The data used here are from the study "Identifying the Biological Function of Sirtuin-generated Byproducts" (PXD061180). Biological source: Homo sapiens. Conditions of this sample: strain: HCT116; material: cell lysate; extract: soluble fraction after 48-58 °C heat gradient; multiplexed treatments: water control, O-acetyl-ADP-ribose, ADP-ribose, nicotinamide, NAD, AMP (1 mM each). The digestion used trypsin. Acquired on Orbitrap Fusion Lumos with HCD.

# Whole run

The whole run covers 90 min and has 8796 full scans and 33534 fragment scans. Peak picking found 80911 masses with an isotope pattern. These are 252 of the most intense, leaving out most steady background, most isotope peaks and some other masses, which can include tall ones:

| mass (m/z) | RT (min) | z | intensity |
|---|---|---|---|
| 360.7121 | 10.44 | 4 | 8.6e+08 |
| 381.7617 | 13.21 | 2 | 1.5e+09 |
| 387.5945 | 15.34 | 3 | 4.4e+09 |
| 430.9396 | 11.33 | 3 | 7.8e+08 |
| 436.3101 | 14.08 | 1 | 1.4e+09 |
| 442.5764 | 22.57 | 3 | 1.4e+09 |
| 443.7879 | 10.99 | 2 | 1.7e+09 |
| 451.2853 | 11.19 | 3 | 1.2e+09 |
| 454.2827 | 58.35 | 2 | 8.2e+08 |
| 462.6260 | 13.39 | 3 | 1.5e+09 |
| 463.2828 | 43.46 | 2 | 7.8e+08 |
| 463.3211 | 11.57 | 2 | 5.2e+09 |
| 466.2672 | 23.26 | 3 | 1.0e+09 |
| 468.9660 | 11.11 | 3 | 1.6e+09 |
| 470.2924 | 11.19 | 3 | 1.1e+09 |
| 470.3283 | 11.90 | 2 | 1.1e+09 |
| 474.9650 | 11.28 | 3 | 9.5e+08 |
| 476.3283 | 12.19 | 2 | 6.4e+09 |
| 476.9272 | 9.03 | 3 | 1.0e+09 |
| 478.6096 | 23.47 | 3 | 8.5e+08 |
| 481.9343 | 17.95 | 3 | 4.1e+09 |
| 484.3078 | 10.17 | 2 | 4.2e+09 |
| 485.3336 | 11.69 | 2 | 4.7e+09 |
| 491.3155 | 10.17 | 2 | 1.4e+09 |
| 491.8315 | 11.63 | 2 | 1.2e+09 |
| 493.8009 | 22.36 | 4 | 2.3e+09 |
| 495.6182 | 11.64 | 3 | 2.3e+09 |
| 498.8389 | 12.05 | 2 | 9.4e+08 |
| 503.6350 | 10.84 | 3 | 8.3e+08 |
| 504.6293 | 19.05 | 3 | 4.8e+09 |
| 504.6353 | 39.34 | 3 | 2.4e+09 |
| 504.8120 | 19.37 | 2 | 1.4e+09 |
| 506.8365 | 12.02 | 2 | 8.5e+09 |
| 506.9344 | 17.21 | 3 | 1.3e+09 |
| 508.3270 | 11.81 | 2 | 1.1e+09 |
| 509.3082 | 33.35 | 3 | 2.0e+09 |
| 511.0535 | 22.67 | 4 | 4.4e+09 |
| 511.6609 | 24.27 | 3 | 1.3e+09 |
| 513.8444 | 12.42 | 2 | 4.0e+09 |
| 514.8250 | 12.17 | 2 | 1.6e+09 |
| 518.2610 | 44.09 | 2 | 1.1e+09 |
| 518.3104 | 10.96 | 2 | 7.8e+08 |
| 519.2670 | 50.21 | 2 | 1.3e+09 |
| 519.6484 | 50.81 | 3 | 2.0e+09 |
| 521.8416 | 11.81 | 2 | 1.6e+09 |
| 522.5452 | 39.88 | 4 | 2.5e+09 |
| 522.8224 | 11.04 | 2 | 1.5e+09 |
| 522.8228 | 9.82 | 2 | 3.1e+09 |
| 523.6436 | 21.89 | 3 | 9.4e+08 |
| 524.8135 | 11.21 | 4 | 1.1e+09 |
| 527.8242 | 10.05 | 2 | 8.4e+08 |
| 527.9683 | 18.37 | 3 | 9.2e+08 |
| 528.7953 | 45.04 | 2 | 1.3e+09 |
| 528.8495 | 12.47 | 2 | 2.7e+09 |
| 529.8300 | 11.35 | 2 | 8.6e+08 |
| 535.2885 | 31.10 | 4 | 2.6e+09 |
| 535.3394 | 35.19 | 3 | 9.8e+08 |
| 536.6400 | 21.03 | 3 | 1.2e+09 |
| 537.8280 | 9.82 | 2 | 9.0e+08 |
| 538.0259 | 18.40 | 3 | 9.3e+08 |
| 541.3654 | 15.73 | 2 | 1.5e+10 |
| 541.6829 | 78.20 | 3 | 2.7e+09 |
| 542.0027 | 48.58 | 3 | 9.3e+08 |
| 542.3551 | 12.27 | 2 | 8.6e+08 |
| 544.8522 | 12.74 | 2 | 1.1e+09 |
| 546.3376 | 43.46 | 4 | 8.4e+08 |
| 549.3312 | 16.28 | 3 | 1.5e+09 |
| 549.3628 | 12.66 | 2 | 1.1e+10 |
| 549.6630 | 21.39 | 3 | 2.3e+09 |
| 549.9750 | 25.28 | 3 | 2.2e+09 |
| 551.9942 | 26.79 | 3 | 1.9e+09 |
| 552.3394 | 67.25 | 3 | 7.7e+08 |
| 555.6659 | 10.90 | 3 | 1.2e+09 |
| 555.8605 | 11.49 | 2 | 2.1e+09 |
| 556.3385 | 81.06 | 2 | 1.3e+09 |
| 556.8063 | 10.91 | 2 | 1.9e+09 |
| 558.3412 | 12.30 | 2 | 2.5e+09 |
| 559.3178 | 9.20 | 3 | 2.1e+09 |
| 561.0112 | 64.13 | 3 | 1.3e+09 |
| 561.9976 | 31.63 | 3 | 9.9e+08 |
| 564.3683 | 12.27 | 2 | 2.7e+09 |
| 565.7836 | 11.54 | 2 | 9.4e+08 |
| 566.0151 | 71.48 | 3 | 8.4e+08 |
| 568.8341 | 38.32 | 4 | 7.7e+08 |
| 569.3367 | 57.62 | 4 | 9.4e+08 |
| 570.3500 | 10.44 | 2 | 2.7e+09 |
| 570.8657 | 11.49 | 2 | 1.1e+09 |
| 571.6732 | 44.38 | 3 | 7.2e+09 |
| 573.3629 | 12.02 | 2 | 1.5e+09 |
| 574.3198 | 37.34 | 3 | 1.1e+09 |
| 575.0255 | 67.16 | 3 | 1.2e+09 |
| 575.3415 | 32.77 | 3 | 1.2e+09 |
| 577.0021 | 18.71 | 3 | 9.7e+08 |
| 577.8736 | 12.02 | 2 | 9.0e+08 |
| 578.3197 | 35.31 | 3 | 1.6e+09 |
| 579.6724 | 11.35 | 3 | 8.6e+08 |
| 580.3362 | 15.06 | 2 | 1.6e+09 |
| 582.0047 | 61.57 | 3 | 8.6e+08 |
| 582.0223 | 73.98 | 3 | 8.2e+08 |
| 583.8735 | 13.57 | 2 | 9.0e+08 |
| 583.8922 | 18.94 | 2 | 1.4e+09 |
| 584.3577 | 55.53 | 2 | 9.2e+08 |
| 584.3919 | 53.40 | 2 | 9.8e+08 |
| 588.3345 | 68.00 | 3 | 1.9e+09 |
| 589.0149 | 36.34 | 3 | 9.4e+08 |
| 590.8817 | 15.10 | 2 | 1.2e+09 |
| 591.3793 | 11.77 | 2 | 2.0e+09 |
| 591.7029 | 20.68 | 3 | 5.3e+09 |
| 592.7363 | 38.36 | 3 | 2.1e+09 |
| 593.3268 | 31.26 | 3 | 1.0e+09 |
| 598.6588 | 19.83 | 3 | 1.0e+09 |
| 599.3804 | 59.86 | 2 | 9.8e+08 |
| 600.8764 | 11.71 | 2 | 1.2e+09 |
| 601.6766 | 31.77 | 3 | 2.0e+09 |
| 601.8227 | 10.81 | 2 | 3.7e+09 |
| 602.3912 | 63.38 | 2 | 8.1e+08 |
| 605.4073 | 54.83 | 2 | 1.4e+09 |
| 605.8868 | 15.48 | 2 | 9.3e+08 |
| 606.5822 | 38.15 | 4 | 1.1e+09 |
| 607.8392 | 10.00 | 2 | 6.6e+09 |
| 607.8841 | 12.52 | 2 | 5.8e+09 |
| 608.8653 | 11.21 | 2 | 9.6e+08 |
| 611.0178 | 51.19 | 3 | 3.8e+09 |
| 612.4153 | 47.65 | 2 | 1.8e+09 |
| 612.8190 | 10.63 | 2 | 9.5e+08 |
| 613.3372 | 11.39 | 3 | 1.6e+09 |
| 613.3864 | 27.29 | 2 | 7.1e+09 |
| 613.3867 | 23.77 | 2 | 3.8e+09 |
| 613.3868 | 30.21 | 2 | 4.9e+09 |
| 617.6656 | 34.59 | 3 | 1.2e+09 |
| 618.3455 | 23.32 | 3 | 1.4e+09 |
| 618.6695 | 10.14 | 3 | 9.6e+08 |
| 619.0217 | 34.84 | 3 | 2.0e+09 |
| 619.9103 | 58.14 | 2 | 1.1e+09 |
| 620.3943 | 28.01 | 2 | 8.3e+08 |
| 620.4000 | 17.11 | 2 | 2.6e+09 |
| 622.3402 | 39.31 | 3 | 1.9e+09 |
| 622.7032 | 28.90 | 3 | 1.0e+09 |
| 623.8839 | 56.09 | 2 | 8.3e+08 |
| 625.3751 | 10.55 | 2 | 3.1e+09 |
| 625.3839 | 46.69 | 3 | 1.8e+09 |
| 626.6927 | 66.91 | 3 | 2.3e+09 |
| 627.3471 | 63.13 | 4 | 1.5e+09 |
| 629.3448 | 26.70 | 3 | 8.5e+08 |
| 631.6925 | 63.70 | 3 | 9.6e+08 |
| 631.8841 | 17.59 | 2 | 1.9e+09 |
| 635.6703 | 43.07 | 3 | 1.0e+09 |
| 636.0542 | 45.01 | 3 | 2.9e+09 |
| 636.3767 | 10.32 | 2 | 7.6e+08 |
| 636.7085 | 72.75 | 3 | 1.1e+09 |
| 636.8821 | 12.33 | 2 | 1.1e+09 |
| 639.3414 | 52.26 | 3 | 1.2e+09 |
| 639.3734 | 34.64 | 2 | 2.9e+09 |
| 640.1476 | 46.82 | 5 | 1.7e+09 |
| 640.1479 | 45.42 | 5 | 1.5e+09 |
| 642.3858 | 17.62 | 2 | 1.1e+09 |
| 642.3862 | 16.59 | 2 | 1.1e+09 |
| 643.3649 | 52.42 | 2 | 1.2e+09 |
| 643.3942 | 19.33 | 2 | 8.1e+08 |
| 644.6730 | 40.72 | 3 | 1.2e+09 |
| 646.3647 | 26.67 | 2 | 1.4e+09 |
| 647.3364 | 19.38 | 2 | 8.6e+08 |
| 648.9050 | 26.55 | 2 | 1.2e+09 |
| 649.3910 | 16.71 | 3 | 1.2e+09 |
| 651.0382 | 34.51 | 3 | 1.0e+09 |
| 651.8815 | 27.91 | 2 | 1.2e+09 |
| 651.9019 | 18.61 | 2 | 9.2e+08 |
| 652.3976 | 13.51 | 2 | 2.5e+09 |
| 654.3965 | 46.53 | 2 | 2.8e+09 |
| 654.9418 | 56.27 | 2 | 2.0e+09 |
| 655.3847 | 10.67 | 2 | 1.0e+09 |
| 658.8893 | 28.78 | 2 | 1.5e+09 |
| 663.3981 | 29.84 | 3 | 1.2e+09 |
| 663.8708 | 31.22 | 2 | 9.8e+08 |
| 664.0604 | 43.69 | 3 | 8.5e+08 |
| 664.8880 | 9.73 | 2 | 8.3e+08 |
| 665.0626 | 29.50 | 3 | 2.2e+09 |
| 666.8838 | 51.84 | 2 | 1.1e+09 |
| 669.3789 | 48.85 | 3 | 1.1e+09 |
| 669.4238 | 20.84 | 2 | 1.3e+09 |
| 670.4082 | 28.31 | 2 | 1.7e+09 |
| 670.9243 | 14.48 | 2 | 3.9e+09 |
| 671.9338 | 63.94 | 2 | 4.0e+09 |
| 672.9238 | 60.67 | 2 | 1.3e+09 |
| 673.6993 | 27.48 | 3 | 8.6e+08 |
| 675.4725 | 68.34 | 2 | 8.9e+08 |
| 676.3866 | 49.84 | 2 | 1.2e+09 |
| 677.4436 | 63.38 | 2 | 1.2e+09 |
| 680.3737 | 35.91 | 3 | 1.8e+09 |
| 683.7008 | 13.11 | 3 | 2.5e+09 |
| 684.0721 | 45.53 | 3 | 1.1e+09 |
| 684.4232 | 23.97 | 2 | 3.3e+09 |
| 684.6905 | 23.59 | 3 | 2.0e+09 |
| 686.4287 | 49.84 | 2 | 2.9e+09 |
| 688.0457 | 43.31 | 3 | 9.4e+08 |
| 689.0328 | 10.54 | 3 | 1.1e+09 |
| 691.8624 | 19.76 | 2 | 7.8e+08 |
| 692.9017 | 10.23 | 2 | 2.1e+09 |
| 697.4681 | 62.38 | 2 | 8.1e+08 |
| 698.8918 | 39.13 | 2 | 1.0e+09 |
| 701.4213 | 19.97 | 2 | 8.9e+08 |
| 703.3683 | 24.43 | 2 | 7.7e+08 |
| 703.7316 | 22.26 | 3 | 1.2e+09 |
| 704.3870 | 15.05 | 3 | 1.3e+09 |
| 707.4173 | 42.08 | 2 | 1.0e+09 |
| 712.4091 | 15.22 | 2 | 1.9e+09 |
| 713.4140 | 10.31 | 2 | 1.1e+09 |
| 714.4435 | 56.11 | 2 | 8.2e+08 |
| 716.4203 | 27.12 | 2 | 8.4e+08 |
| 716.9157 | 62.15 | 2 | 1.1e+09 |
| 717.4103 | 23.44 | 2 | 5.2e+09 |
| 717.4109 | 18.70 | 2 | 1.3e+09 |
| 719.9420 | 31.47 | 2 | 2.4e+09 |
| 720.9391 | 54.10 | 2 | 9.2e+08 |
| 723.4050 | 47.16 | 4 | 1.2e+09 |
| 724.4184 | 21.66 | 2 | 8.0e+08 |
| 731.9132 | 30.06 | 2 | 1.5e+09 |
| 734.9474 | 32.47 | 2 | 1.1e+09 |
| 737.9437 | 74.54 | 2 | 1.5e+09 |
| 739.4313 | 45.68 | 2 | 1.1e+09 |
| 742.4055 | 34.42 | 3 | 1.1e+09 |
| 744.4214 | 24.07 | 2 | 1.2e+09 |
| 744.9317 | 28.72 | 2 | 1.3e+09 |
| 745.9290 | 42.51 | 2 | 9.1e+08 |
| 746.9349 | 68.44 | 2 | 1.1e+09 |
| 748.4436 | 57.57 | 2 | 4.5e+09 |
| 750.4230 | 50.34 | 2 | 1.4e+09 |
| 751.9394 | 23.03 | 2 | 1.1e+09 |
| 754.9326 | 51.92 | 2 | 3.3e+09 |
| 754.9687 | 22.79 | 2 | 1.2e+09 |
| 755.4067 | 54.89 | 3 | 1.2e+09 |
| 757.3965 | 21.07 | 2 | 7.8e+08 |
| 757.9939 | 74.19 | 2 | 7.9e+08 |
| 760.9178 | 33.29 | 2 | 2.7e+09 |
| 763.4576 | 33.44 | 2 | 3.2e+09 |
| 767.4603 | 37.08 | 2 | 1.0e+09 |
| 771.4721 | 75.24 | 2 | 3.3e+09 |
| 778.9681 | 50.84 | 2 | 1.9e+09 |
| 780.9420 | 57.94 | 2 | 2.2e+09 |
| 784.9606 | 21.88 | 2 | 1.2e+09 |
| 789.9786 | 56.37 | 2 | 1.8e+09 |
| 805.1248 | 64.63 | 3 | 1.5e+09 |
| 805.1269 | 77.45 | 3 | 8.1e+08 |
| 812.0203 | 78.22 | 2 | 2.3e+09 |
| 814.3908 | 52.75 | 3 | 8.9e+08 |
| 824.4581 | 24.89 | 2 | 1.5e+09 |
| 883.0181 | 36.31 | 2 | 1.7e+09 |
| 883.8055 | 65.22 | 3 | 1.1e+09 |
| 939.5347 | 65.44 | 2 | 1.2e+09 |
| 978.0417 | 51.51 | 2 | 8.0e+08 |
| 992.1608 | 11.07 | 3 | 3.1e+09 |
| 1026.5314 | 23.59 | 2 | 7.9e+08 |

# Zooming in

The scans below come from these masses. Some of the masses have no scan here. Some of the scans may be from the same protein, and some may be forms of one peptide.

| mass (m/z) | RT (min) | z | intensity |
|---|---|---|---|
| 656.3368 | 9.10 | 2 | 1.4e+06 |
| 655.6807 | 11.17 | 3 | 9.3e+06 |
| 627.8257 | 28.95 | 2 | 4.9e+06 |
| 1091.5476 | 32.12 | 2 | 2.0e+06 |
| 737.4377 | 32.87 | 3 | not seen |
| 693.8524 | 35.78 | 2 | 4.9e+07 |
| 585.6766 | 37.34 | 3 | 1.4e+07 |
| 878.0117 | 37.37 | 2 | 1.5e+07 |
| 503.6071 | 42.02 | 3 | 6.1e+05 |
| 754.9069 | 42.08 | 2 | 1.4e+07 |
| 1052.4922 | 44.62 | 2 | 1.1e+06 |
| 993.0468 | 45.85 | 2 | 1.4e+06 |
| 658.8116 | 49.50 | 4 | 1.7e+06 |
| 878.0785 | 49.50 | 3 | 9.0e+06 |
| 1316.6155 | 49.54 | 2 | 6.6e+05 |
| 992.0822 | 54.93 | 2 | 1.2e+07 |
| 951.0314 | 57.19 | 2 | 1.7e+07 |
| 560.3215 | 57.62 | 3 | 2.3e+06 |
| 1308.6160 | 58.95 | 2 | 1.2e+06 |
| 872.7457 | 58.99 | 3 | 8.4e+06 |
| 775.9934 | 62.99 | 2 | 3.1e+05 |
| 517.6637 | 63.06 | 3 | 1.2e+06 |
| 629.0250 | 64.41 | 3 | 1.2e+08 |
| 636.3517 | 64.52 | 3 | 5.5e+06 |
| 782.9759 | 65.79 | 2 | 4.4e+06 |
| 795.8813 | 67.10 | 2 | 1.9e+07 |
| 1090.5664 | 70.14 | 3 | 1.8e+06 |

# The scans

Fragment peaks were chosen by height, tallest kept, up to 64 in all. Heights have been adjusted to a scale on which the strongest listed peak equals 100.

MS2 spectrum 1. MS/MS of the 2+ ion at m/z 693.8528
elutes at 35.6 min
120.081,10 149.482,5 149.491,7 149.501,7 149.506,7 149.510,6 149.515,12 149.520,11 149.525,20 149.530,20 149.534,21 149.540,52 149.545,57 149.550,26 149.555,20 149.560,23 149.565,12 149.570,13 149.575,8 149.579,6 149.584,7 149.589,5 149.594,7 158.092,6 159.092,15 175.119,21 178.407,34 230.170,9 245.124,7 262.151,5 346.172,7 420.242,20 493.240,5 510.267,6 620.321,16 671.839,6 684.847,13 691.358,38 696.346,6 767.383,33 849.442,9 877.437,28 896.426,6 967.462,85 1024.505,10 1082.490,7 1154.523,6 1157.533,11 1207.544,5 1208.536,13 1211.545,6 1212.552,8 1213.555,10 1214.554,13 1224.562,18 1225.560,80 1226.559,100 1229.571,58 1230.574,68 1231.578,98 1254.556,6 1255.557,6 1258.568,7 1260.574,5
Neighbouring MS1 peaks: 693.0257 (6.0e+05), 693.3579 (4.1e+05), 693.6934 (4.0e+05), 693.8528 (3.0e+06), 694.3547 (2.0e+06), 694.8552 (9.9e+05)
Peak identities: 175.119 y1 +R, 262.151 y2 +S, 510.267 y4 +FT, 696.346 y5 +W, 767.383 y6 +A, 896.426 y7 +E, 967.462 y8 +A, 420.242 b1 +(tmtpro)-D, 620.321 b3 +AE, 691.358 b4 +A, 877.437 b5 +W, 1024.505 b6 +F, 158.092 y1-NH3, 245.124 y2-NH3, 346.172 y3-NH3, 493.240 y4-NH3, 849.442 a5, 684.847 parent-H2O++, 120.081 imm. F, 159.092 imm. W
Top candidate: (tmtpro)-DAEAWFTSR, probability 99%

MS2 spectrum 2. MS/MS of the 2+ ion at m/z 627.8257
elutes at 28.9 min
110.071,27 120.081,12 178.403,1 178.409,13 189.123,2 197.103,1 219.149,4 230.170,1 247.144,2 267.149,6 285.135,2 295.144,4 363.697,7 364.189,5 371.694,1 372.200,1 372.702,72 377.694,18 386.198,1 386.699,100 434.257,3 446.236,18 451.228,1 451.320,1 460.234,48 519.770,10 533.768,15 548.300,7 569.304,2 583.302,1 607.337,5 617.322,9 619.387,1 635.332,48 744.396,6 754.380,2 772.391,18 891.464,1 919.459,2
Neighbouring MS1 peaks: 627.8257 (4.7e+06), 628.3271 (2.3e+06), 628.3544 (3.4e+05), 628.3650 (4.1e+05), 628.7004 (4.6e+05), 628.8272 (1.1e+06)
Peak identities: 189.123 y2 +VA, 434.257 b1 +(tmtpro)-E, 548.300 b2 +N, 635.332 b3 +S, 772.391 b4 +H, 386.699 b4++, 919.459 b5 +F, 460.234 b5++, 533.768 b6++ +F, 583.302 b7++ +V, 617.322 b3-H2O, 754.380 b4-H2O, 377.694 b4-H2O++, 451.228 b5-H2O++, 607.337 a3, 744.396 a4, 891.464 a5, 219.149 internal FV-CO, 247.144 internal FV, 267.149 internal FF-CO, 285.135 internal HF, 295.144 internal FF, 110.071 imm. H, 120.081 imm. F
Top candidate: (tmtpro)-ENSHFFVA, probability 99%

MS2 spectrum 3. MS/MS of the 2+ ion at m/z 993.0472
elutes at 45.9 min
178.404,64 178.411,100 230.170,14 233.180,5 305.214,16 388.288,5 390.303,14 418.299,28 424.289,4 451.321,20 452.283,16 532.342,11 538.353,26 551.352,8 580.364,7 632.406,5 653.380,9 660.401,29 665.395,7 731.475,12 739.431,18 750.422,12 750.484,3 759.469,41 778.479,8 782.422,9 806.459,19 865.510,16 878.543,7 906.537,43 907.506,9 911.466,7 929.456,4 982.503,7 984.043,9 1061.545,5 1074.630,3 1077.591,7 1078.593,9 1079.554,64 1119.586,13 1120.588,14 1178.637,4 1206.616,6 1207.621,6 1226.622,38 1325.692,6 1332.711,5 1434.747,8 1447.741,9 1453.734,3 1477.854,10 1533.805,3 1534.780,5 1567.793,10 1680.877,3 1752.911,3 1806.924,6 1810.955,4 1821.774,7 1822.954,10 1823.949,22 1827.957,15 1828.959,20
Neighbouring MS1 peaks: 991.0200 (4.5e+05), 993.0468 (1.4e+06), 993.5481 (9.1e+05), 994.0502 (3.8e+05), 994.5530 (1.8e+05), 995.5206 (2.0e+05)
Peak identities: 451.321 y1 +K(tmtpro), 538.353 y2 +S, 653.380 y3 +D, 782.422 y4 +E, 911.466 y5 +E, 982.503 y6 +A, 1079.554 y7 +P, 1226.622 y8 +F, 1325.692 y9 +V, 1567.793 y11 +NQ, 418.299 b1 +(tmtpro)-I, 532.342 b2 +N, 660.401 b3 +Q, 759.469 b4 +V, 906.537 b5 +F, 1074.630 b7 +PA, 1332.711 b9 +EE, 1447.741 b10 +D, 1534.780 b11 +S, 1061.545 y7-H2O, 390.303 a1, 632.406 a3, 731.475 a4, 878.543 a5, 984.043 parent-H2O++, 305.214 whole tag
Top candidate: (tmtpro)-INQVFPAEEDSK(tmtpro), probability 99%

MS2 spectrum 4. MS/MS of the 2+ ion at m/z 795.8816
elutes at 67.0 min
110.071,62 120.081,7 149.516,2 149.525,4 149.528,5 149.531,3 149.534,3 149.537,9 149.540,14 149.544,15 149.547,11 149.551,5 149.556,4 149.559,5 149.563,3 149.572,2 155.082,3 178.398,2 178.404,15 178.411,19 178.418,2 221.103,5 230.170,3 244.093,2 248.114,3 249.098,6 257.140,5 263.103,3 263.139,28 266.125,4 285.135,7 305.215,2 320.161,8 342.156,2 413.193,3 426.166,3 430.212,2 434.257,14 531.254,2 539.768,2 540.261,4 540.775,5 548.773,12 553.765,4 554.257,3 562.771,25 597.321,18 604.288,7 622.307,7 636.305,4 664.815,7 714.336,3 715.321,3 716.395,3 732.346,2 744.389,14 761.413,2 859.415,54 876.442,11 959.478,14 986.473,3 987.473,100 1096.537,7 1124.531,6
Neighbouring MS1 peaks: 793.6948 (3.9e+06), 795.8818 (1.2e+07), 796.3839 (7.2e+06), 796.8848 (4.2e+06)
Peak identities: 263.139 y2 +PF, 320.161 y3 +G, 604.288 y5 +HF, 732.346 y6 +Q, 434.257 b1 +(tmtpro)-E, 597.321 b2 +Y, 744.389 b3 +F, 859.415 b4 +D, 987.473 b5 +Q, 1124.531 b6 +H, 562.771 b6++, 636.305 b7++ +F, 664.815 b8++ +G, 715.321 y6-NH3, 553.765 b6-H2O++, 554.257 b6-NH3++, 716.395 a3, 959.478 a5, 1096.537 a6, 155.082 internal GP, 244.093 internal DQ, 257.140 internal HF-CO, 263.103 internal FD, 266.125 internal QH, 285.135 internal HF, 342.156 internal HFG, 413.193 internal QHF, 426.166 internal YFD, 110.071 imm. H, 120.081 imm. F, 305.215 whole tag
Top candidate: (tmtpro)-EYFDQHFGPF, probability 99%

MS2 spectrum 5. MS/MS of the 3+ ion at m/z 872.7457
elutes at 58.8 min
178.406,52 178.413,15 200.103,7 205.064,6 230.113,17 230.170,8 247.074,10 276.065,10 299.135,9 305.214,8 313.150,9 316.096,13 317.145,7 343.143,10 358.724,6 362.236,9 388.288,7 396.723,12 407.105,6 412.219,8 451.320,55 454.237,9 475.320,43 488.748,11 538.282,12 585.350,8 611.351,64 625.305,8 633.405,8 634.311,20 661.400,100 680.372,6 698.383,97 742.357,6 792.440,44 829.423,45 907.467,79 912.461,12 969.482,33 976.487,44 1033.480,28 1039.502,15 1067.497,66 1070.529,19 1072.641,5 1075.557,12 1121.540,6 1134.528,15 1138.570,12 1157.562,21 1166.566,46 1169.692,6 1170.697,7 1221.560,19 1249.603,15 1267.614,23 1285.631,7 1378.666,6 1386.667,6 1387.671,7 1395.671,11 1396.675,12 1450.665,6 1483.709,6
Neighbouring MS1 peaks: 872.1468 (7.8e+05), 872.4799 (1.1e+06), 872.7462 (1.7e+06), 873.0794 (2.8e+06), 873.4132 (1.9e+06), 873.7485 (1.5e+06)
Peak identities: 451.320 y1 +K(tmtpro), 611.351 y2 +C(cam), 698.383 y3 +S, 829.423 y4 +M, 1033.480 y6 +GM(ox), 1134.528 y7 +T, 1221.560 y8 +S, 1450.665 y10 +TQ, 362.236 b1 +(tmtpro)-G, 475.320 b2 +L, 661.400 b3 +W, 792.440 b4 +M, 907.467 b5 +D, 1067.497 b6 +C(cam), 1166.566 b7 +V, 1267.614 b8 +T, 1395.671 b9 +Q, 680.372 y3-H2O, 912.461 y5-CH4SO, 969.482 y6-CH4SO, 1070.529 y7-CH4SO, 1157.562 y8-CH4SO, 1386.667 y10-CH4SO, 1249.603 b8-H2O, 633.405 a3, 1039.502 a6, 1138.570 a7, 205.064 internal GM(ox), 230.113 internal TQ, 247.074 internal MD, 276.065 internal DC(cam), 299.135 internal TQS-H2O, 317.145 internal TQS, 407.105 internal MDC(cam), 305.214 whole tag, 1387.671 y10-CH4SO iso1, 1396.675 b9 iso1
Top candidate: (tmtpro)-GLWMDC(cam)VTQSTGM(ox)MSC(cam)K(tmtpro), probability 98%

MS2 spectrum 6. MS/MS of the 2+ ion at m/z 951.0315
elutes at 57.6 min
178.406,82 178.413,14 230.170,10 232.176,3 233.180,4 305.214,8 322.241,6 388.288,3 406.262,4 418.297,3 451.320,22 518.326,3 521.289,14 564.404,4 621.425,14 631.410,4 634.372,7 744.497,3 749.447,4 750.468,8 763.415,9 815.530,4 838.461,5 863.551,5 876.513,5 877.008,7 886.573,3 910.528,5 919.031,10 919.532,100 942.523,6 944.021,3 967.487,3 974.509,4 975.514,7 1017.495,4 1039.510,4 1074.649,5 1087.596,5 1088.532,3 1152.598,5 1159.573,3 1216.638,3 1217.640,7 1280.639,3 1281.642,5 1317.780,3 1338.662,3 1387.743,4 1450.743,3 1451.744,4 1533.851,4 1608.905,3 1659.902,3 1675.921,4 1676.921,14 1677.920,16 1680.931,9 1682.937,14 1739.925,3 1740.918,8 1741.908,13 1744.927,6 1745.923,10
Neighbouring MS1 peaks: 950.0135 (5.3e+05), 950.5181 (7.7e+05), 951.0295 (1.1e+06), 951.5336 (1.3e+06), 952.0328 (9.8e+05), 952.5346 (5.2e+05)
Peak identities: 451.320 y1 +K(tmtpro), 564.404 y2 +L, 621.425 y3 +G, 750.468 y4 +E, 863.551 y5 +I, 406.262 b1 +(tmtpro)-T, 521.289 b2 +D, 634.372 b3 +L, 763.415 b4 +E, 1280.639 b8, 1450.743 b10 +GL, 1074.649 y7-CH4SO, 974.509 b6-CH4SO, 1087.596 b7-CH4SO, 1216.638 b8-CH4SO, 919.031 parent-CH4SO++, 942.523 parent-NH3++, 305.214 whole tag, 1451.744 b10 iso1
Top candidate: (tmtpro)-TDLEM(ox)QIEGLK(tmtpro), probability 99%

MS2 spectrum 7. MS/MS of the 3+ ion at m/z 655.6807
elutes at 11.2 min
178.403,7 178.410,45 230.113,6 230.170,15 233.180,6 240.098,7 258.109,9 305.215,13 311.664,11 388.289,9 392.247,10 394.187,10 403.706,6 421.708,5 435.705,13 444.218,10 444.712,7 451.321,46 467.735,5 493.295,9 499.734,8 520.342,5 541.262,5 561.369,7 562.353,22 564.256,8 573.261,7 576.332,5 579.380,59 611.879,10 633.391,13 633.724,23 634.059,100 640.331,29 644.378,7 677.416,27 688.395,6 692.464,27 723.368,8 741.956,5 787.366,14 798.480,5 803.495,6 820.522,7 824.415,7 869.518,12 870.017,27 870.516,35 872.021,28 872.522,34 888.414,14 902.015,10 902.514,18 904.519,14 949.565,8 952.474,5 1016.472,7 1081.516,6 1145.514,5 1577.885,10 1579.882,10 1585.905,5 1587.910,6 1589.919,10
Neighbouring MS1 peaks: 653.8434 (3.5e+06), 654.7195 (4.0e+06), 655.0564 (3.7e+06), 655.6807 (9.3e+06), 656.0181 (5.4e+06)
Peak identities: 451.321 y1 +K(tmtpro), 579.380 y2 +Q, 692.464 y3 +I, 820.522 y4 +Q, 949.565 y5 +E, 392.247 b1 +(tmtpro)-S, 493.295 b2 +T, 640.331 b3 +M(ox), 787.366 b4 +M(ox), 888.414 b5 +T, 1016.472 b6 +Q, 1145.514 b7 +E, 561.369 y2-H2O, 562.353 y2-NH3, 803.495 y4-NH3, 576.332 b3-CH4SO, 723.368 b4-CH4SO, 824.415 b5-CH4SO, 952.474 b6-CH4SO, 1081.516 b7-CH4SO, 305.215 whole tag
Top candidate: (tmtpro)-STM(ox)M(ox)TQEQIQK(tmtpro), probability 99%

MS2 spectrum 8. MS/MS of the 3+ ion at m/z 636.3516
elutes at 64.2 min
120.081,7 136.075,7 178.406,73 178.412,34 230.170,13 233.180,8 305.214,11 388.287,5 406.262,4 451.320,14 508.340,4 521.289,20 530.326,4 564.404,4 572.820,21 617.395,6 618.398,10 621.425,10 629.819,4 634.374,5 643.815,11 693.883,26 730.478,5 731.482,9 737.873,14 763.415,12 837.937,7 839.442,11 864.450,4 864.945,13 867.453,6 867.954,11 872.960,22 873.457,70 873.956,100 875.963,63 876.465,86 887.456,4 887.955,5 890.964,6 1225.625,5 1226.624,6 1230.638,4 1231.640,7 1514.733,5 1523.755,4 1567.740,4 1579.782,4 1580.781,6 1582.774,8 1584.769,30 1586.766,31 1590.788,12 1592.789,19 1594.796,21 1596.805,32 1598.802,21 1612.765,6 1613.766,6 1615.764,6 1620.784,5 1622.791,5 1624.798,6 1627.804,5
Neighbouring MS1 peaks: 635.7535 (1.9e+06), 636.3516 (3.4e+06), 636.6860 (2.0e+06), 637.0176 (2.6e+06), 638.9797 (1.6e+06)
Peak identities: 451.320 y1 +K(tmtpro), 564.404 y2 +L, 621.425 y3 +G, 572.820 y7++, 693.883 y9++ +LE, 406.262 b1 +(tmtpro)-T, 521.289 b2 +D, 634.374 b3 +L, 763.415 b4 +E, 305.214 whole tag
Top candidate: (tmtpro)-TDLEMQIEGLK(tmtpro), carrying a sodium ion in place of a proton (+21.982 Da) at an undetermined site, probability 40%; or another sequence or form, probability 60%

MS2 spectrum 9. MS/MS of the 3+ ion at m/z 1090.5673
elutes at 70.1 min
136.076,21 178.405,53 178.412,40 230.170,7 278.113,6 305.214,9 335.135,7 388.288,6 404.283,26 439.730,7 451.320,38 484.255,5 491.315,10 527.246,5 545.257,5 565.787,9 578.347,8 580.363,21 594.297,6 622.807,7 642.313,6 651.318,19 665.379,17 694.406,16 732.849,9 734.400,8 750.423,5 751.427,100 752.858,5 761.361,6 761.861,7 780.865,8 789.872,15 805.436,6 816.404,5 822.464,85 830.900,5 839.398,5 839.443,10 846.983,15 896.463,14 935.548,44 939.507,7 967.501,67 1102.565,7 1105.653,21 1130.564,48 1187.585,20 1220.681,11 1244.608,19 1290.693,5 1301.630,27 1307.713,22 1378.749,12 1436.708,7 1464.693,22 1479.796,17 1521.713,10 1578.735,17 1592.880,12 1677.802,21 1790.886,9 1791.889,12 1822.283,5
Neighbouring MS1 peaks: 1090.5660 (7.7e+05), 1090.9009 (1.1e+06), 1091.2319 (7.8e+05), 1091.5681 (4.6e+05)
Peak identities: 451.320 y1 +K(tmtpro), 580.363 y2 +E, 694.406 y3 +N, 751.427 y4 +G, 822.464 y5 +A, 935.548 y6 +L, 1105.653 y8 +GL, 1220.681 y9 +D, 1307.713 y10 +S, 1378.749 y11 +A, 1479.796 y12 +T, 1592.880 y13 +L, 404.283 b1 +(tmtpro)-V, 491.315 b2 +S, 578.347 b3 +S, 665.379 b4 +S, 839.443 b6 +SS, 896.463 b7 +G, 967.501 b8 +A, 1130.564 b9 +Y, 1187.585 b10 +G, 1244.608 b11 +G, 1301.630 b12 +G, 1464.693 b13 +Y, 1521.713 b14 +G, 1578.735 b15 +G, 1677.802 b16 +V, 1790.886 b17 +L, 805.436 y5-NH3, 1290.693 y10-NH3, 734.400 b5-H2O, 939.507 a8, 1102.565 a9, 278.113 internal YGG, 335.135 internal YGGG, 136.076 imm. Y, 305.214 whole tag, 1791.889 b17 iso1
Top candidate: (tmtpro)-VSSSSSGAYGGGYGGVLTASDGLLAGNEK(tmtpro), probability 99%

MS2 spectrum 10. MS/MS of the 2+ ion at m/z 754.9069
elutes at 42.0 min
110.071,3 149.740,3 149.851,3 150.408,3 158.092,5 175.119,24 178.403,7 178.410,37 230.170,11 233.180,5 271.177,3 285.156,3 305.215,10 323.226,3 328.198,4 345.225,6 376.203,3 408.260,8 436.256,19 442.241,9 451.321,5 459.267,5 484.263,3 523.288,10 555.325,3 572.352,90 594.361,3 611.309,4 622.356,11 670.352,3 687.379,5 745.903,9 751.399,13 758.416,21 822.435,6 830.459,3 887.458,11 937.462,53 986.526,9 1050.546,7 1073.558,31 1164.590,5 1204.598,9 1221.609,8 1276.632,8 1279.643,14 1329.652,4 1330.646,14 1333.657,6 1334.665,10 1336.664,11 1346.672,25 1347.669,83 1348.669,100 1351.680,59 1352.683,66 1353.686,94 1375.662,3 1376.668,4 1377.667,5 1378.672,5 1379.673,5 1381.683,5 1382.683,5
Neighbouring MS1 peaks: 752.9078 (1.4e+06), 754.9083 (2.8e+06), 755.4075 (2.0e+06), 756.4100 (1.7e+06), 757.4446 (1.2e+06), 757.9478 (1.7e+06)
Peak identities: 175.119 y1 +R, 345.225 y3 +GL, 459.267 y4 +N, 572.352 y5 +I, 687.379 y6 +D, 758.416 y7 +A, 887.458 y8 +E, 986.526 y9 +V, 1073.558 y10 +S, 436.256 b1 +(tmtpro)-M, 523.288 b2 +S, 622.356 b3 +V, 751.399 b4 +E, 822.435 b5 +A, 937.462 b6 +D, 1050.546 b7 +I, 1164.590 b8 +N, 1221.609 b9 +G, 158.092 y1-NH3, 271.177 y2-NH3, 328.198 y3-NH3, 442.241 y4-NH3, 555.325 y5-NH3, 670.352 y6-NH3, 408.260 a1, 594.361 a3, 745.903 parent-H2O++, 285.156 internal ING, 305.215 whole tag
Top candidate: (tmtpro)-MSVEADINGLR, probability 99%

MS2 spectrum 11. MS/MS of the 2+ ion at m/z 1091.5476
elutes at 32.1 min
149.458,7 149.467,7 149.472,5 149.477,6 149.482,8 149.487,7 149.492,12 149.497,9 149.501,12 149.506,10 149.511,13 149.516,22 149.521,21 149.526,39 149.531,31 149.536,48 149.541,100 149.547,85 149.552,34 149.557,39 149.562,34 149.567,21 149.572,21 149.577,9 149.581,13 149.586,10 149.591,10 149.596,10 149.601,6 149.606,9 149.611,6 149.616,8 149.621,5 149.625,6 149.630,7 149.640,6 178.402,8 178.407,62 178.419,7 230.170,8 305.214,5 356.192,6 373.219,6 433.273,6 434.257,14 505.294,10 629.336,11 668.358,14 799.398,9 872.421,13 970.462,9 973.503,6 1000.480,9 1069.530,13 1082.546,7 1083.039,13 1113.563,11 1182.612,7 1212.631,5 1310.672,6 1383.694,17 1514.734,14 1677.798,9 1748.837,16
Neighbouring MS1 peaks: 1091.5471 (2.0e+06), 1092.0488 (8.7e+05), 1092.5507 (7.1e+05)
Peak identities: 373.219 y3 +PTR, 629.336 y6 +GQA, 872.421 y9 +GGE, 1000.480 y10 +Q, 1113.563 y11 +L, 1212.631 y12 +V, 1383.694 y14 +GN, 1514.734 y15 +M, 1677.798 y16 +Y, 1748.837 y17 +A, 434.257 b1 +(tmtpro)-E, 505.294 b2 +A, 668.358 b3 +Y, 799.398 b4 +M, 970.462 b6 +GN, 1069.530 b7 +V, 1182.612 b8 +L, 1310.672 b9 +Q, 356.192 y3-NH3, 1082.546 parent-H2O++, 1083.039 parent-NH3++, 305.214 whole tag
Top candidate: (tmtpro)-EAYMGNVLQGGEGQAPTR, probability 99%

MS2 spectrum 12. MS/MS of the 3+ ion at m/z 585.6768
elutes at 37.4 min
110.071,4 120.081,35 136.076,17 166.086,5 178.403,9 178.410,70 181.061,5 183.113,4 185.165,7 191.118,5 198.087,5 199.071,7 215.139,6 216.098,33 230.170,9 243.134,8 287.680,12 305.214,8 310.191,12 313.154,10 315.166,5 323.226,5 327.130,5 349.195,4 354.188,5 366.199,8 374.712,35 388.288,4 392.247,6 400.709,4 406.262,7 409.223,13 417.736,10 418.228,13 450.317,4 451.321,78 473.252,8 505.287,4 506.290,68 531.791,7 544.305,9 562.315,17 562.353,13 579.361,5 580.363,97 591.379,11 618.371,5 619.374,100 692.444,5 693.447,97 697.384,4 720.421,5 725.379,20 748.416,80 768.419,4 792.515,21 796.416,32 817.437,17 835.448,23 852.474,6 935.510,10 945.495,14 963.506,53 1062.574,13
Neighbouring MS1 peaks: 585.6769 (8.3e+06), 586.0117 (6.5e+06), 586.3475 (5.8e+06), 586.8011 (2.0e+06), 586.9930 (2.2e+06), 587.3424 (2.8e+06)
Peak identities: 451.321 y1 +K(tmtpro), 580.363 y2 +E, 693.447 y3 +L, 792.515 y4 +V, 392.247 b1 +(tmtpro)-S, 506.290 b2 +N, 619.374 b3 +L, 748.416 b4 +E, 835.448 b5 +S, 963.506 b6 +Q, 1062.574 b7 +V, 562.353 y2-H2O, 817.437 b5-H2O, 945.495 b6-H2O, 591.379 a3, 720.421 a4, 935.510 a6, 198.087 internal SQ-H2O, 215.139 internal LE-CO, 216.098 internal SQ, 243.134 internal LE, 315.166 internal SQV, 305.214 whole tag
Top candidate: (tmtpro)-SNLESQVLEK(tmtpro), probability 99%

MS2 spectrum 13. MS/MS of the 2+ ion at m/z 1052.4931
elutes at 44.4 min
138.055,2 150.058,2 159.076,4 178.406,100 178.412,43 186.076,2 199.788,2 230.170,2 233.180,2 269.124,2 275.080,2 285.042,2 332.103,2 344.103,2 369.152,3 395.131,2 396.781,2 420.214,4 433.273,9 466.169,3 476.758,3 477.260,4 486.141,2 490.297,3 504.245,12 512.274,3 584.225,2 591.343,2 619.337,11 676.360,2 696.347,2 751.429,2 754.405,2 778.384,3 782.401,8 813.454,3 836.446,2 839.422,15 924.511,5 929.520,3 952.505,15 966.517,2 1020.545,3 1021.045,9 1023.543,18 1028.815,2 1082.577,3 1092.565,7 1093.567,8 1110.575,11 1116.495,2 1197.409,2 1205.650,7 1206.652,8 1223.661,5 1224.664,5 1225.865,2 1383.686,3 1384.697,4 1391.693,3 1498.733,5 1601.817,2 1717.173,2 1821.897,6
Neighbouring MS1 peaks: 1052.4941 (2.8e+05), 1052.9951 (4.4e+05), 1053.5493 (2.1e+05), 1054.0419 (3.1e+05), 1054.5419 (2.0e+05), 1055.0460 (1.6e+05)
Peak identities: 150.058 y1 +M, 433.273 b1 +(tmtpro)-Q, 490.297 b2 +G, 619.337 b3 +E, 782.401 b4 +Y, 839.422 b5 +G, 952.505 b6 +L, 1023.543 b7 +A, 1110.575 b8 +S, 1223.661 b9 +I, 1383.686 b10 +C(cam), 1092.565 b8-H2O, 1205.650 b9-H2O, 591.343 a3, 754.405 a4, 924.511 a6, 1082.577 a8, 332.103 internal C(cam)NG, 1093.567 b8-H2O iso1, 1206.652 b9-H2O iso1, 1224.664 b9 iso1, 1384.697 b10 iso1
Top candidate: (tmtpro)-QGEYGLASIC(cam)NGGGGASAM, probability 99%

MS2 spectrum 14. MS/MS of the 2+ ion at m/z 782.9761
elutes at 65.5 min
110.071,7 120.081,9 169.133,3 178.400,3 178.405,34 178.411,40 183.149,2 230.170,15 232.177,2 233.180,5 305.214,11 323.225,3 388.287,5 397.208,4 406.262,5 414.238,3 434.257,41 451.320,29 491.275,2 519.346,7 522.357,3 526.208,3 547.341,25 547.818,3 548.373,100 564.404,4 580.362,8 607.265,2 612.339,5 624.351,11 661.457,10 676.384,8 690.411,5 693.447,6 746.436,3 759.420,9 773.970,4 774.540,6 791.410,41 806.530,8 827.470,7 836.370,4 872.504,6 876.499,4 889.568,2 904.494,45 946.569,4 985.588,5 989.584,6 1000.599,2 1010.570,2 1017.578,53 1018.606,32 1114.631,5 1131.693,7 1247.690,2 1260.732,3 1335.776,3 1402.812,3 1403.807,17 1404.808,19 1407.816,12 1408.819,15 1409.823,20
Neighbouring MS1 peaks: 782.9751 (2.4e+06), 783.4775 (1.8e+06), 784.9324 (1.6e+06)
Peak identities: 451.320 y1 +K(tmtpro), 548.373 y2 +P, 661.457 y3 +I, 774.540 y4 +L, 889.568 y5 +D, 1018.606 y6 +E, 1131.693 y7 +L, 434.257 b1 +(tmtpro)-E, 547.341 b2 +L, 676.384 b3 +E, 791.410 b4 +D, 904.494 b5 +L, 1017.578 b6 +I, 1114.631 b7 +P, 1000.599 y6-H2O, 406.262 a1, 519.346 a2, 876.499 a5, 989.584 a6, 773.970 parent-H2O++, 305.214 whole tag
Top candidate: (tmtpro)-ELEDLIPK(tmtpro), probability 99%

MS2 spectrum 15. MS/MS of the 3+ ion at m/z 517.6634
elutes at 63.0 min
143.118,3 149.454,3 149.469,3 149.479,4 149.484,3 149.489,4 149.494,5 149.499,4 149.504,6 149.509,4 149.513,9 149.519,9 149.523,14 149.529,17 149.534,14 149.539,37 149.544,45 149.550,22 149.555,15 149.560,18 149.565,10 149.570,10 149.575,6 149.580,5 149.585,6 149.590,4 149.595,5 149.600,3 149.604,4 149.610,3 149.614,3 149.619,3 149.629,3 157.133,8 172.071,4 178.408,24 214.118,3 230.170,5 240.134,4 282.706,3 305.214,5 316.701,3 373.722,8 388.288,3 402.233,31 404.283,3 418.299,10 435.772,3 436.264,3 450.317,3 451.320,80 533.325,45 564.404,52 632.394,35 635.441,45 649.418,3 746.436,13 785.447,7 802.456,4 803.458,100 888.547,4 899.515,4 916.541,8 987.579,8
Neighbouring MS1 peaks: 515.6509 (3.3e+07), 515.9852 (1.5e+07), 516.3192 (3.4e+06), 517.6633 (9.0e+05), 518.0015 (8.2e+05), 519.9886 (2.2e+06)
Peak identities: 451.320 y1 +K(tmtpro), 564.404 y2 +L, 282.706 y2++, 635.441 y3 +A, 418.299 b1 +(tmtpro)-L, 533.325 b2 +D, 632.394 b3 +V, 746.436 b4 +N, 803.458 b5 +G, 916.541 b6 +L, 987.579 b7 +A, 785.447 b5-H2O, 899.515 b6-NH3, 888.547 a6, 172.071 internal NG, 214.118 internal VN, 305.214 whole tag
Top candidate: (tmtpro)-LDVNGLALK(tmtpro), probability 99%

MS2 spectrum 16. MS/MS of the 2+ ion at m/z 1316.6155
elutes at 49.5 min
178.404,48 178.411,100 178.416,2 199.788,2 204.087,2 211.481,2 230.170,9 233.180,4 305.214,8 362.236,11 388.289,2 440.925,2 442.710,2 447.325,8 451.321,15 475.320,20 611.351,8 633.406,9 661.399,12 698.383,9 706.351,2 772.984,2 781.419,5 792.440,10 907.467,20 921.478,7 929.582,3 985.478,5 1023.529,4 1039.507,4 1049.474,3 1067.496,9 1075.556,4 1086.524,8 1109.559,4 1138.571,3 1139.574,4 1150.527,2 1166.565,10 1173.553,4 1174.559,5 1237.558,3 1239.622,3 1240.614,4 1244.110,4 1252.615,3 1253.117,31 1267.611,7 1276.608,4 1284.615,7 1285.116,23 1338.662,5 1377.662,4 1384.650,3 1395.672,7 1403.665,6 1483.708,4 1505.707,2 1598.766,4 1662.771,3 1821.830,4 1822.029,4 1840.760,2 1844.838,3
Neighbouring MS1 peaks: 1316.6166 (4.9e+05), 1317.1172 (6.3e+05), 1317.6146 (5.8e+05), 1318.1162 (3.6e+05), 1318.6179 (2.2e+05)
Relative to scan 5, this peptide measures about 16.00 Da heavier. Recurring here: that scan's b5, b6, b7, b8, b9, y1, y2 and y3. Shifted by that mass: scan 5's y6 to 1049.474, y7 to 1150.527, y8 to 1237.558.
Peak identities: 451.321 y1 +K(tmtpro), 611.351 y2 +C(cam), 698.383 y3 +S, 1049.474 y6 +GM(ox)M(ox), 1150.527 y7 +T, 1237.558 y8 +S, 362.236 b1 +(tmtpro)-G, 475.320 b2 +L, 661.399 b3 +W, 792.440 b4 +M, 907.467 b5 +D, 1067.496 b6 +C(cam), 1166.565 b7 +V, 1267.611 b8 +T, 1395.672 b9 +Q, 781.419 y4-CH4SO, 985.478 y6-CH4SO, 1086.524 y7-CH4SO, 1173.553 y8-CH4SO, 1377.662 b9-H2O, 447.325 a2, 633.406 a3, 1039.507 a6, 1138.571 a7, 1239.622 a8, 1284.615 parent-CH4SO++, 305.214 whole tag, 1174.559 y8-CH4SO iso1
Top candidate: (tmtpro)-GLWMDC(cam)VTQSTGM(ox)M(ox)SC(cam)K(tmtpro), probability 99%

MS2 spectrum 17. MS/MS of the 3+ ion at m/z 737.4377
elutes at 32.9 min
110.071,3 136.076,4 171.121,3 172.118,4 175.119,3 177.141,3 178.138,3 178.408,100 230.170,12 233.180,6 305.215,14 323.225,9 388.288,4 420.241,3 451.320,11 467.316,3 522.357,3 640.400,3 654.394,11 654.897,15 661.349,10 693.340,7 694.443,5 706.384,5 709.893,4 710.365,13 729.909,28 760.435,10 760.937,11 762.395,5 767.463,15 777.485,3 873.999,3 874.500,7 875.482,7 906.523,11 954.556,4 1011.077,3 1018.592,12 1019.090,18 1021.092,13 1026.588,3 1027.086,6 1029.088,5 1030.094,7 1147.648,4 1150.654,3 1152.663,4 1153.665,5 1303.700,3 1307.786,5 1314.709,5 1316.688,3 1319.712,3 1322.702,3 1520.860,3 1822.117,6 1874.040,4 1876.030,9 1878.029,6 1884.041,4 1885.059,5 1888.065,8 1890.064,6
Peak identities: no ion series assigned
Top candidate: unassigned

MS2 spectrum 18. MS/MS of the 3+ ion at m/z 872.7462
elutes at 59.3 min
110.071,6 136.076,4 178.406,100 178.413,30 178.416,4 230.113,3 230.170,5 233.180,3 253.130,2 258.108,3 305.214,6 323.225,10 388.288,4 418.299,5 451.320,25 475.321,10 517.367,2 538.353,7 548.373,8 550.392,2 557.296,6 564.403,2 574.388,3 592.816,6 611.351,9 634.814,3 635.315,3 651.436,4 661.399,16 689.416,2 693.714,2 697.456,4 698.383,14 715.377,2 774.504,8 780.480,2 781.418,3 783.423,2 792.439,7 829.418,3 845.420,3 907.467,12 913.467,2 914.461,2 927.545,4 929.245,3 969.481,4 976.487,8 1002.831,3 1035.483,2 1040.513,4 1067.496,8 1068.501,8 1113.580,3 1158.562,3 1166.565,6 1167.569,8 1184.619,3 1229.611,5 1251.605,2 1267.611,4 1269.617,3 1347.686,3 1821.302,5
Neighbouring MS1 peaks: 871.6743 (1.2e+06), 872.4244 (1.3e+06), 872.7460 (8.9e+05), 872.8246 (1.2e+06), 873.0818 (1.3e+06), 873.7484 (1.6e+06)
Same precursor as scan 5. A modification may sit on another residue here, which would move the fragments between the two sites. The peaks in common include scan 5's b4, b5, b6, b7, b8, y1, y2 and y3.
Peak identities: 451.320 y1 +K(tmtpro), 611.351 y2 +C(cam), 698.383 y3 +S, 845.420 y4 +M(ox), 475.321 b2 +(tmtpro)-GL, 661.399 b3 +W, 792.439 b4 +M, 907.467 b5 +D, 1067.496 b6 +C(cam), 1166.565 b7 +V, 1267.611 b8 +T, 781.418 y4-CH4SO, 969.481 y6-CH4SO, 305.214 whole tag, 1068.501 b6 iso1, 1167.569 b7 iso1
Top candidate: (tmtpro)-GLWMDC(cam)VTQSTGMM(ox)SC(cam)K(tmtpro), probability 60%; or (tmtpro)-GLWMDC(cam)VTQSTGM(ox)MSC(cam)K(tmtpro), probability 40%
Too few site-determining ions to place the modification firmly.

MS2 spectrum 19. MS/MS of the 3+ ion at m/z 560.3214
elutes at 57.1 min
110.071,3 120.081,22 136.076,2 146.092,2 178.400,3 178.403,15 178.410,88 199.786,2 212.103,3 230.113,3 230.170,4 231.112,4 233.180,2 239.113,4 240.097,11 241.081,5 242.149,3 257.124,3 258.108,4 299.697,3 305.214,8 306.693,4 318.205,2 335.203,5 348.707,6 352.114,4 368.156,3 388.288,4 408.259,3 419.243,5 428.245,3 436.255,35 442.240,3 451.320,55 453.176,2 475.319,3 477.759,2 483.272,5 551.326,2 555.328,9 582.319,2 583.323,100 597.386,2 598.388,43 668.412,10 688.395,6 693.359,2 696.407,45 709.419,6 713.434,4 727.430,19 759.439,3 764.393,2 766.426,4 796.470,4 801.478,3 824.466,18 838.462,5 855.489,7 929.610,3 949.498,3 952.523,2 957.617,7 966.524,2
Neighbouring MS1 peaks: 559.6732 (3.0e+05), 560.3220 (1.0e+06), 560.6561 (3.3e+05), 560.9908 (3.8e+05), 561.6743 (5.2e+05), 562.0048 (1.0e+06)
Peak identities: 451.320 y1 +K(tmtpro), 598.388 y2 +F, 299.697 y2++, 727.430 y3 +E, 855.489 y4 +Q, 428.245 y4++, 436.255 b1 +(tmtpro)-M, 583.323 b2 +F, 696.407 b3 +I, 824.466 b4 +Q, 952.523 b5 +Q, 709.419 y3-H2O, 838.462 y4-NH3, 419.243 y4-H2O++, 966.524 y5-NH3, 483.272 y5-H2O++, 408.259 a1, 555.328 a2, 668.412 a3, 796.470 a4, 230.113 internal QE-CO, 240.097 internal QE-H2O, 242.149 internal IQ, 257.124 internal QQ, 258.108 internal QE, 120.081 imm. F, 305.214 whole tag
Top candidate: (tmtpro)-MFIQQEFK(tmtpro), probability 99%

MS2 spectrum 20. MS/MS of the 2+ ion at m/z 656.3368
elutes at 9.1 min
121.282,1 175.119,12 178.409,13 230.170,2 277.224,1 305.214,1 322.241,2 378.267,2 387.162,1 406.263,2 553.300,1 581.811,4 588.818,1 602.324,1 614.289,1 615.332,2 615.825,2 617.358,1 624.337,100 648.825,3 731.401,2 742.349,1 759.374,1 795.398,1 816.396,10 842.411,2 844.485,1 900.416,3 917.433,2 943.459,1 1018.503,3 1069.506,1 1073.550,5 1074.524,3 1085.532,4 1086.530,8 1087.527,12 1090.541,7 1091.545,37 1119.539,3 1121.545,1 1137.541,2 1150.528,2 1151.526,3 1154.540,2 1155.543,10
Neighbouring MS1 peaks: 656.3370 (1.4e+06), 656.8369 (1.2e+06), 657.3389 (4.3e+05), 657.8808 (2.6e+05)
Peak identities: 175.119 y1 +R, 759.374 y6, 406.263 b1 +(tmtpro)-T, 553.300 b2 +M(ox), 795.398 b4 +QN, 1137.541 b7 +LND, 387.162 y3-NH3, 614.289 y5-NH3, 742.349 y6-NH3, 842.411 y7-CH4SO, 617.358 b3-CH4SO, 731.401 b4-CH4SO, 844.485 b5-CH4SO, 1073.550 b7-CH4SO, 1119.539 b7-H2O, 378.267 a1, 624.337 parent-CH4SO++, 305.214 whole tag
Top candidate: (tmtpro)-TM(ox)QNLNDR, probability 65%; or another sequence or form, probability 35%

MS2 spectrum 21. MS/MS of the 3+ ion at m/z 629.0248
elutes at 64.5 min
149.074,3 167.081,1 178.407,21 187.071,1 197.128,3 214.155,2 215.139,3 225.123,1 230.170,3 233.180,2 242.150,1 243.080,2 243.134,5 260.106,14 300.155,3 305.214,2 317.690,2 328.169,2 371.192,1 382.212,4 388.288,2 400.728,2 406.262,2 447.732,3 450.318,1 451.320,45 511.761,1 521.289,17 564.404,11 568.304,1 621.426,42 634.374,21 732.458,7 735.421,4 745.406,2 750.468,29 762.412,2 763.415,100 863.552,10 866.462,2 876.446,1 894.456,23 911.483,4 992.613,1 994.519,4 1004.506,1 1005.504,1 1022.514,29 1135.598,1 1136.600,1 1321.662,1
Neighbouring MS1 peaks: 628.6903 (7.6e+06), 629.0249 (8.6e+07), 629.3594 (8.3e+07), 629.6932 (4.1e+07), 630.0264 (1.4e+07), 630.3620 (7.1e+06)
Against scan 6, this peptide measures about 16.00 Da lighter. Shared peaks include scan 6's b2, b3, b4, y1, y2, y3, y4 and y5.
Peak identities: 451.320 y1 +K(tmtpro), 564.404 y2 +L, 621.426 y3 +G, 750.468 y4 +E, 863.552 y5 +I, 406.262 b1 +(tmtpro)-T, 521.289 b2 +D, 634.374 b3 +L, 763.415 b4 +E, 894.456 b5 +M, 1022.514 b6 +Q, 1135.598 b7 +I, 1321.662 b9 +EG, 732.458 y4-H2O, 745.406 b4-H2O, 876.446 b5-H2O, 1004.506 b6-H2O, 735.421 a4, 866.462 a5, 994.519 a6, 187.071 internal EG, 214.155 internal QI-CO, 215.139 internal LE-CO, 225.123 internal LE-H2O, 242.150 internal QI, 243.134 internal LE, 260.106 internal MQ, 300.155 internal IEG, 371.192 internal QIE, 305.214 whole tag, 1005.504 b6-H2O iso1, 1136.600 b7 iso1
Top candidate: (tmtpro)-TDLEMQIEGLK(tmtpro), probability 99%

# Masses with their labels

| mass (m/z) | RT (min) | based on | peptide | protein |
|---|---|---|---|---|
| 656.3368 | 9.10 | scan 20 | (tmtpro)-TM(ox)QNLNDR (uncertain) | KRT19 (or a close relative), if the peptide is right |
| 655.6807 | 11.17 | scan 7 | (tmtpro)-STM(ox)M(ox)TQEQIQK(tmtpro) | MYO6 |
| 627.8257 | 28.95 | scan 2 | (tmtpro)-ENSHFFVA | TBCC |
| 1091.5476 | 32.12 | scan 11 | (tmtpro)-EAYMGNVLQGGEGQAPTR | ACAT1 |
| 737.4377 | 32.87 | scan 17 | unassigned | - |
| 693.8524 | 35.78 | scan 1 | (tmtpro)-DAEAWFTSR | KRT19 (or a close relative) |
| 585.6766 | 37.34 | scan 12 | (tmtpro)-SNLESQVLEK(tmtpro) | TBCC |
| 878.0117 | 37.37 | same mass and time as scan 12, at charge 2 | (tmtpro)-SNLESQVLEK(tmtpro) | TBCC |
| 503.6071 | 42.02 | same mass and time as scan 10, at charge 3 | (tmtpro)-MSVEADINGLR | KRT19 (or a close relative) |
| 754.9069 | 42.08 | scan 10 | (tmtpro)-MSVEADINGLR | KRT19 (or a close relative) |
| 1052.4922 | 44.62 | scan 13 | (tmtpro)-QGEYGLASIC(cam)NGGGGASAM | ACAT1 |
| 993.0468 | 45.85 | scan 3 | (tmtpro)-INQVFPAEEDSK(tmtpro) | MYO6 |
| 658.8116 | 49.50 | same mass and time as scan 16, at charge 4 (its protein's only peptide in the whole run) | (tmtpro)-GLWMDC(cam)VTQSTGM(ox)M(ox)SC(cam)K(tmtpro) | CLDN7 (rests on one peptide) |
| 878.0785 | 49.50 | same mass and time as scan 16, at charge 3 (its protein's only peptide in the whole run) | (tmtpro)-GLWMDC(cam)VTQSTGM(ox)M(ox)SC(cam)K(tmtpro) | CLDN7 (rests on one peptide) |
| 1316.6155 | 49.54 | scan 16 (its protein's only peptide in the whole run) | (tmtpro)-GLWMDC(cam)VTQSTGM(ox)M(ox)SC(cam)K(tmtpro) | CLDN7 (rests on one peptide) |
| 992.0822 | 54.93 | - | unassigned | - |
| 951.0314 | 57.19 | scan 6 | (tmtpro)-TDLEM(ox)QIEGLK(tmtpro) | KRT19 (or a close relative) |
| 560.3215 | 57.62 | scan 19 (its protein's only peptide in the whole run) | (tmtpro)-MFIQQEFK(tmtpro) | TRIM44 (rests on one peptide) |
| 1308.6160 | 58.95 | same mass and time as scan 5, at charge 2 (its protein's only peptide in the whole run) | (tmtpro)-GLWMDC(cam)VTQSTGM(ox)MSC(cam)K(tmtpro) | CLDN7 (rests on one peptide) |
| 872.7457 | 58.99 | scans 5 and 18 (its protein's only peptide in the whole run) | (tmtpro)-GLWMDC(cam)VTQSTGM(ox)MSC(cam)K(tmtpro) | CLDN7 (rests on one peptide) |
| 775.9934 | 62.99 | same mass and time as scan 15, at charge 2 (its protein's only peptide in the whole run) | (tmtpro)-LDVNGLALK(tmtpro) | METTL25 (rests on one peptide) |
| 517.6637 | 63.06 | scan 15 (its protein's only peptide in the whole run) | (tmtpro)-LDVNGLALK(tmtpro) | METTL25 (rests on one peptide) |
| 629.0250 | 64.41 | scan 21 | (tmtpro)-TDLEMQIEGLK(tmtpro) | KRT19 (or a close relative) |
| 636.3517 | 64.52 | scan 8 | (tmtpro)-TDLEMQIEGLK(tmtpro), carrying a sodium ion in place of a proton (+21.982 Da) at an undetermined site (only a guess) | KRT19 (or a close relative), if the peptide is right |
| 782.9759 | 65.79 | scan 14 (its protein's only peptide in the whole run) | (tmtpro)-ELEDLIPK(tmtpro) | ANKHD1 (rests on one peptide) |
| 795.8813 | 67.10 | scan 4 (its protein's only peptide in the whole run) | (tmtpro)-EYFDQHFGPF | NPC1 (rests on one peptide) |
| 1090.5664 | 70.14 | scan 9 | (tmtpro)-VSSSSSGAYGGGYGGVLTASDGLLAGNEK(tmtpro) | KRT19 (or a close relative) |

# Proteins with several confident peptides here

- Scans 1, 6, 9, 10 and 21: 4 peptides of Keratin, type I cytoskeletal 19 (KRT19, P08727). These scans cover residues 53-81, 177-187, 198-208 and 266-274 of its 400 residues. 2 of the peptides could also come from a close relative. Scans 8 and 20 may belong here too.
- Scans 2 and 12: 2 peptides of Tubulin-specific chaperone C (TBCC, Q15814). These scans cover residues 55-62 and 187-196 of its 346 residues.
- Scans 3 and 7: 2 peptides of Unconventional myosin-VI (MYO6, Q9UM54). These scans cover residues 45-56 and 887-897 of its 1294 residues.
- Scans 11 and 13: 2 peptides of Acetyl-CoA acetyltransferase, mitochondrial (ACAT1, P24752). These scans cover residues 88-105 and 404-422 of its 427 residues.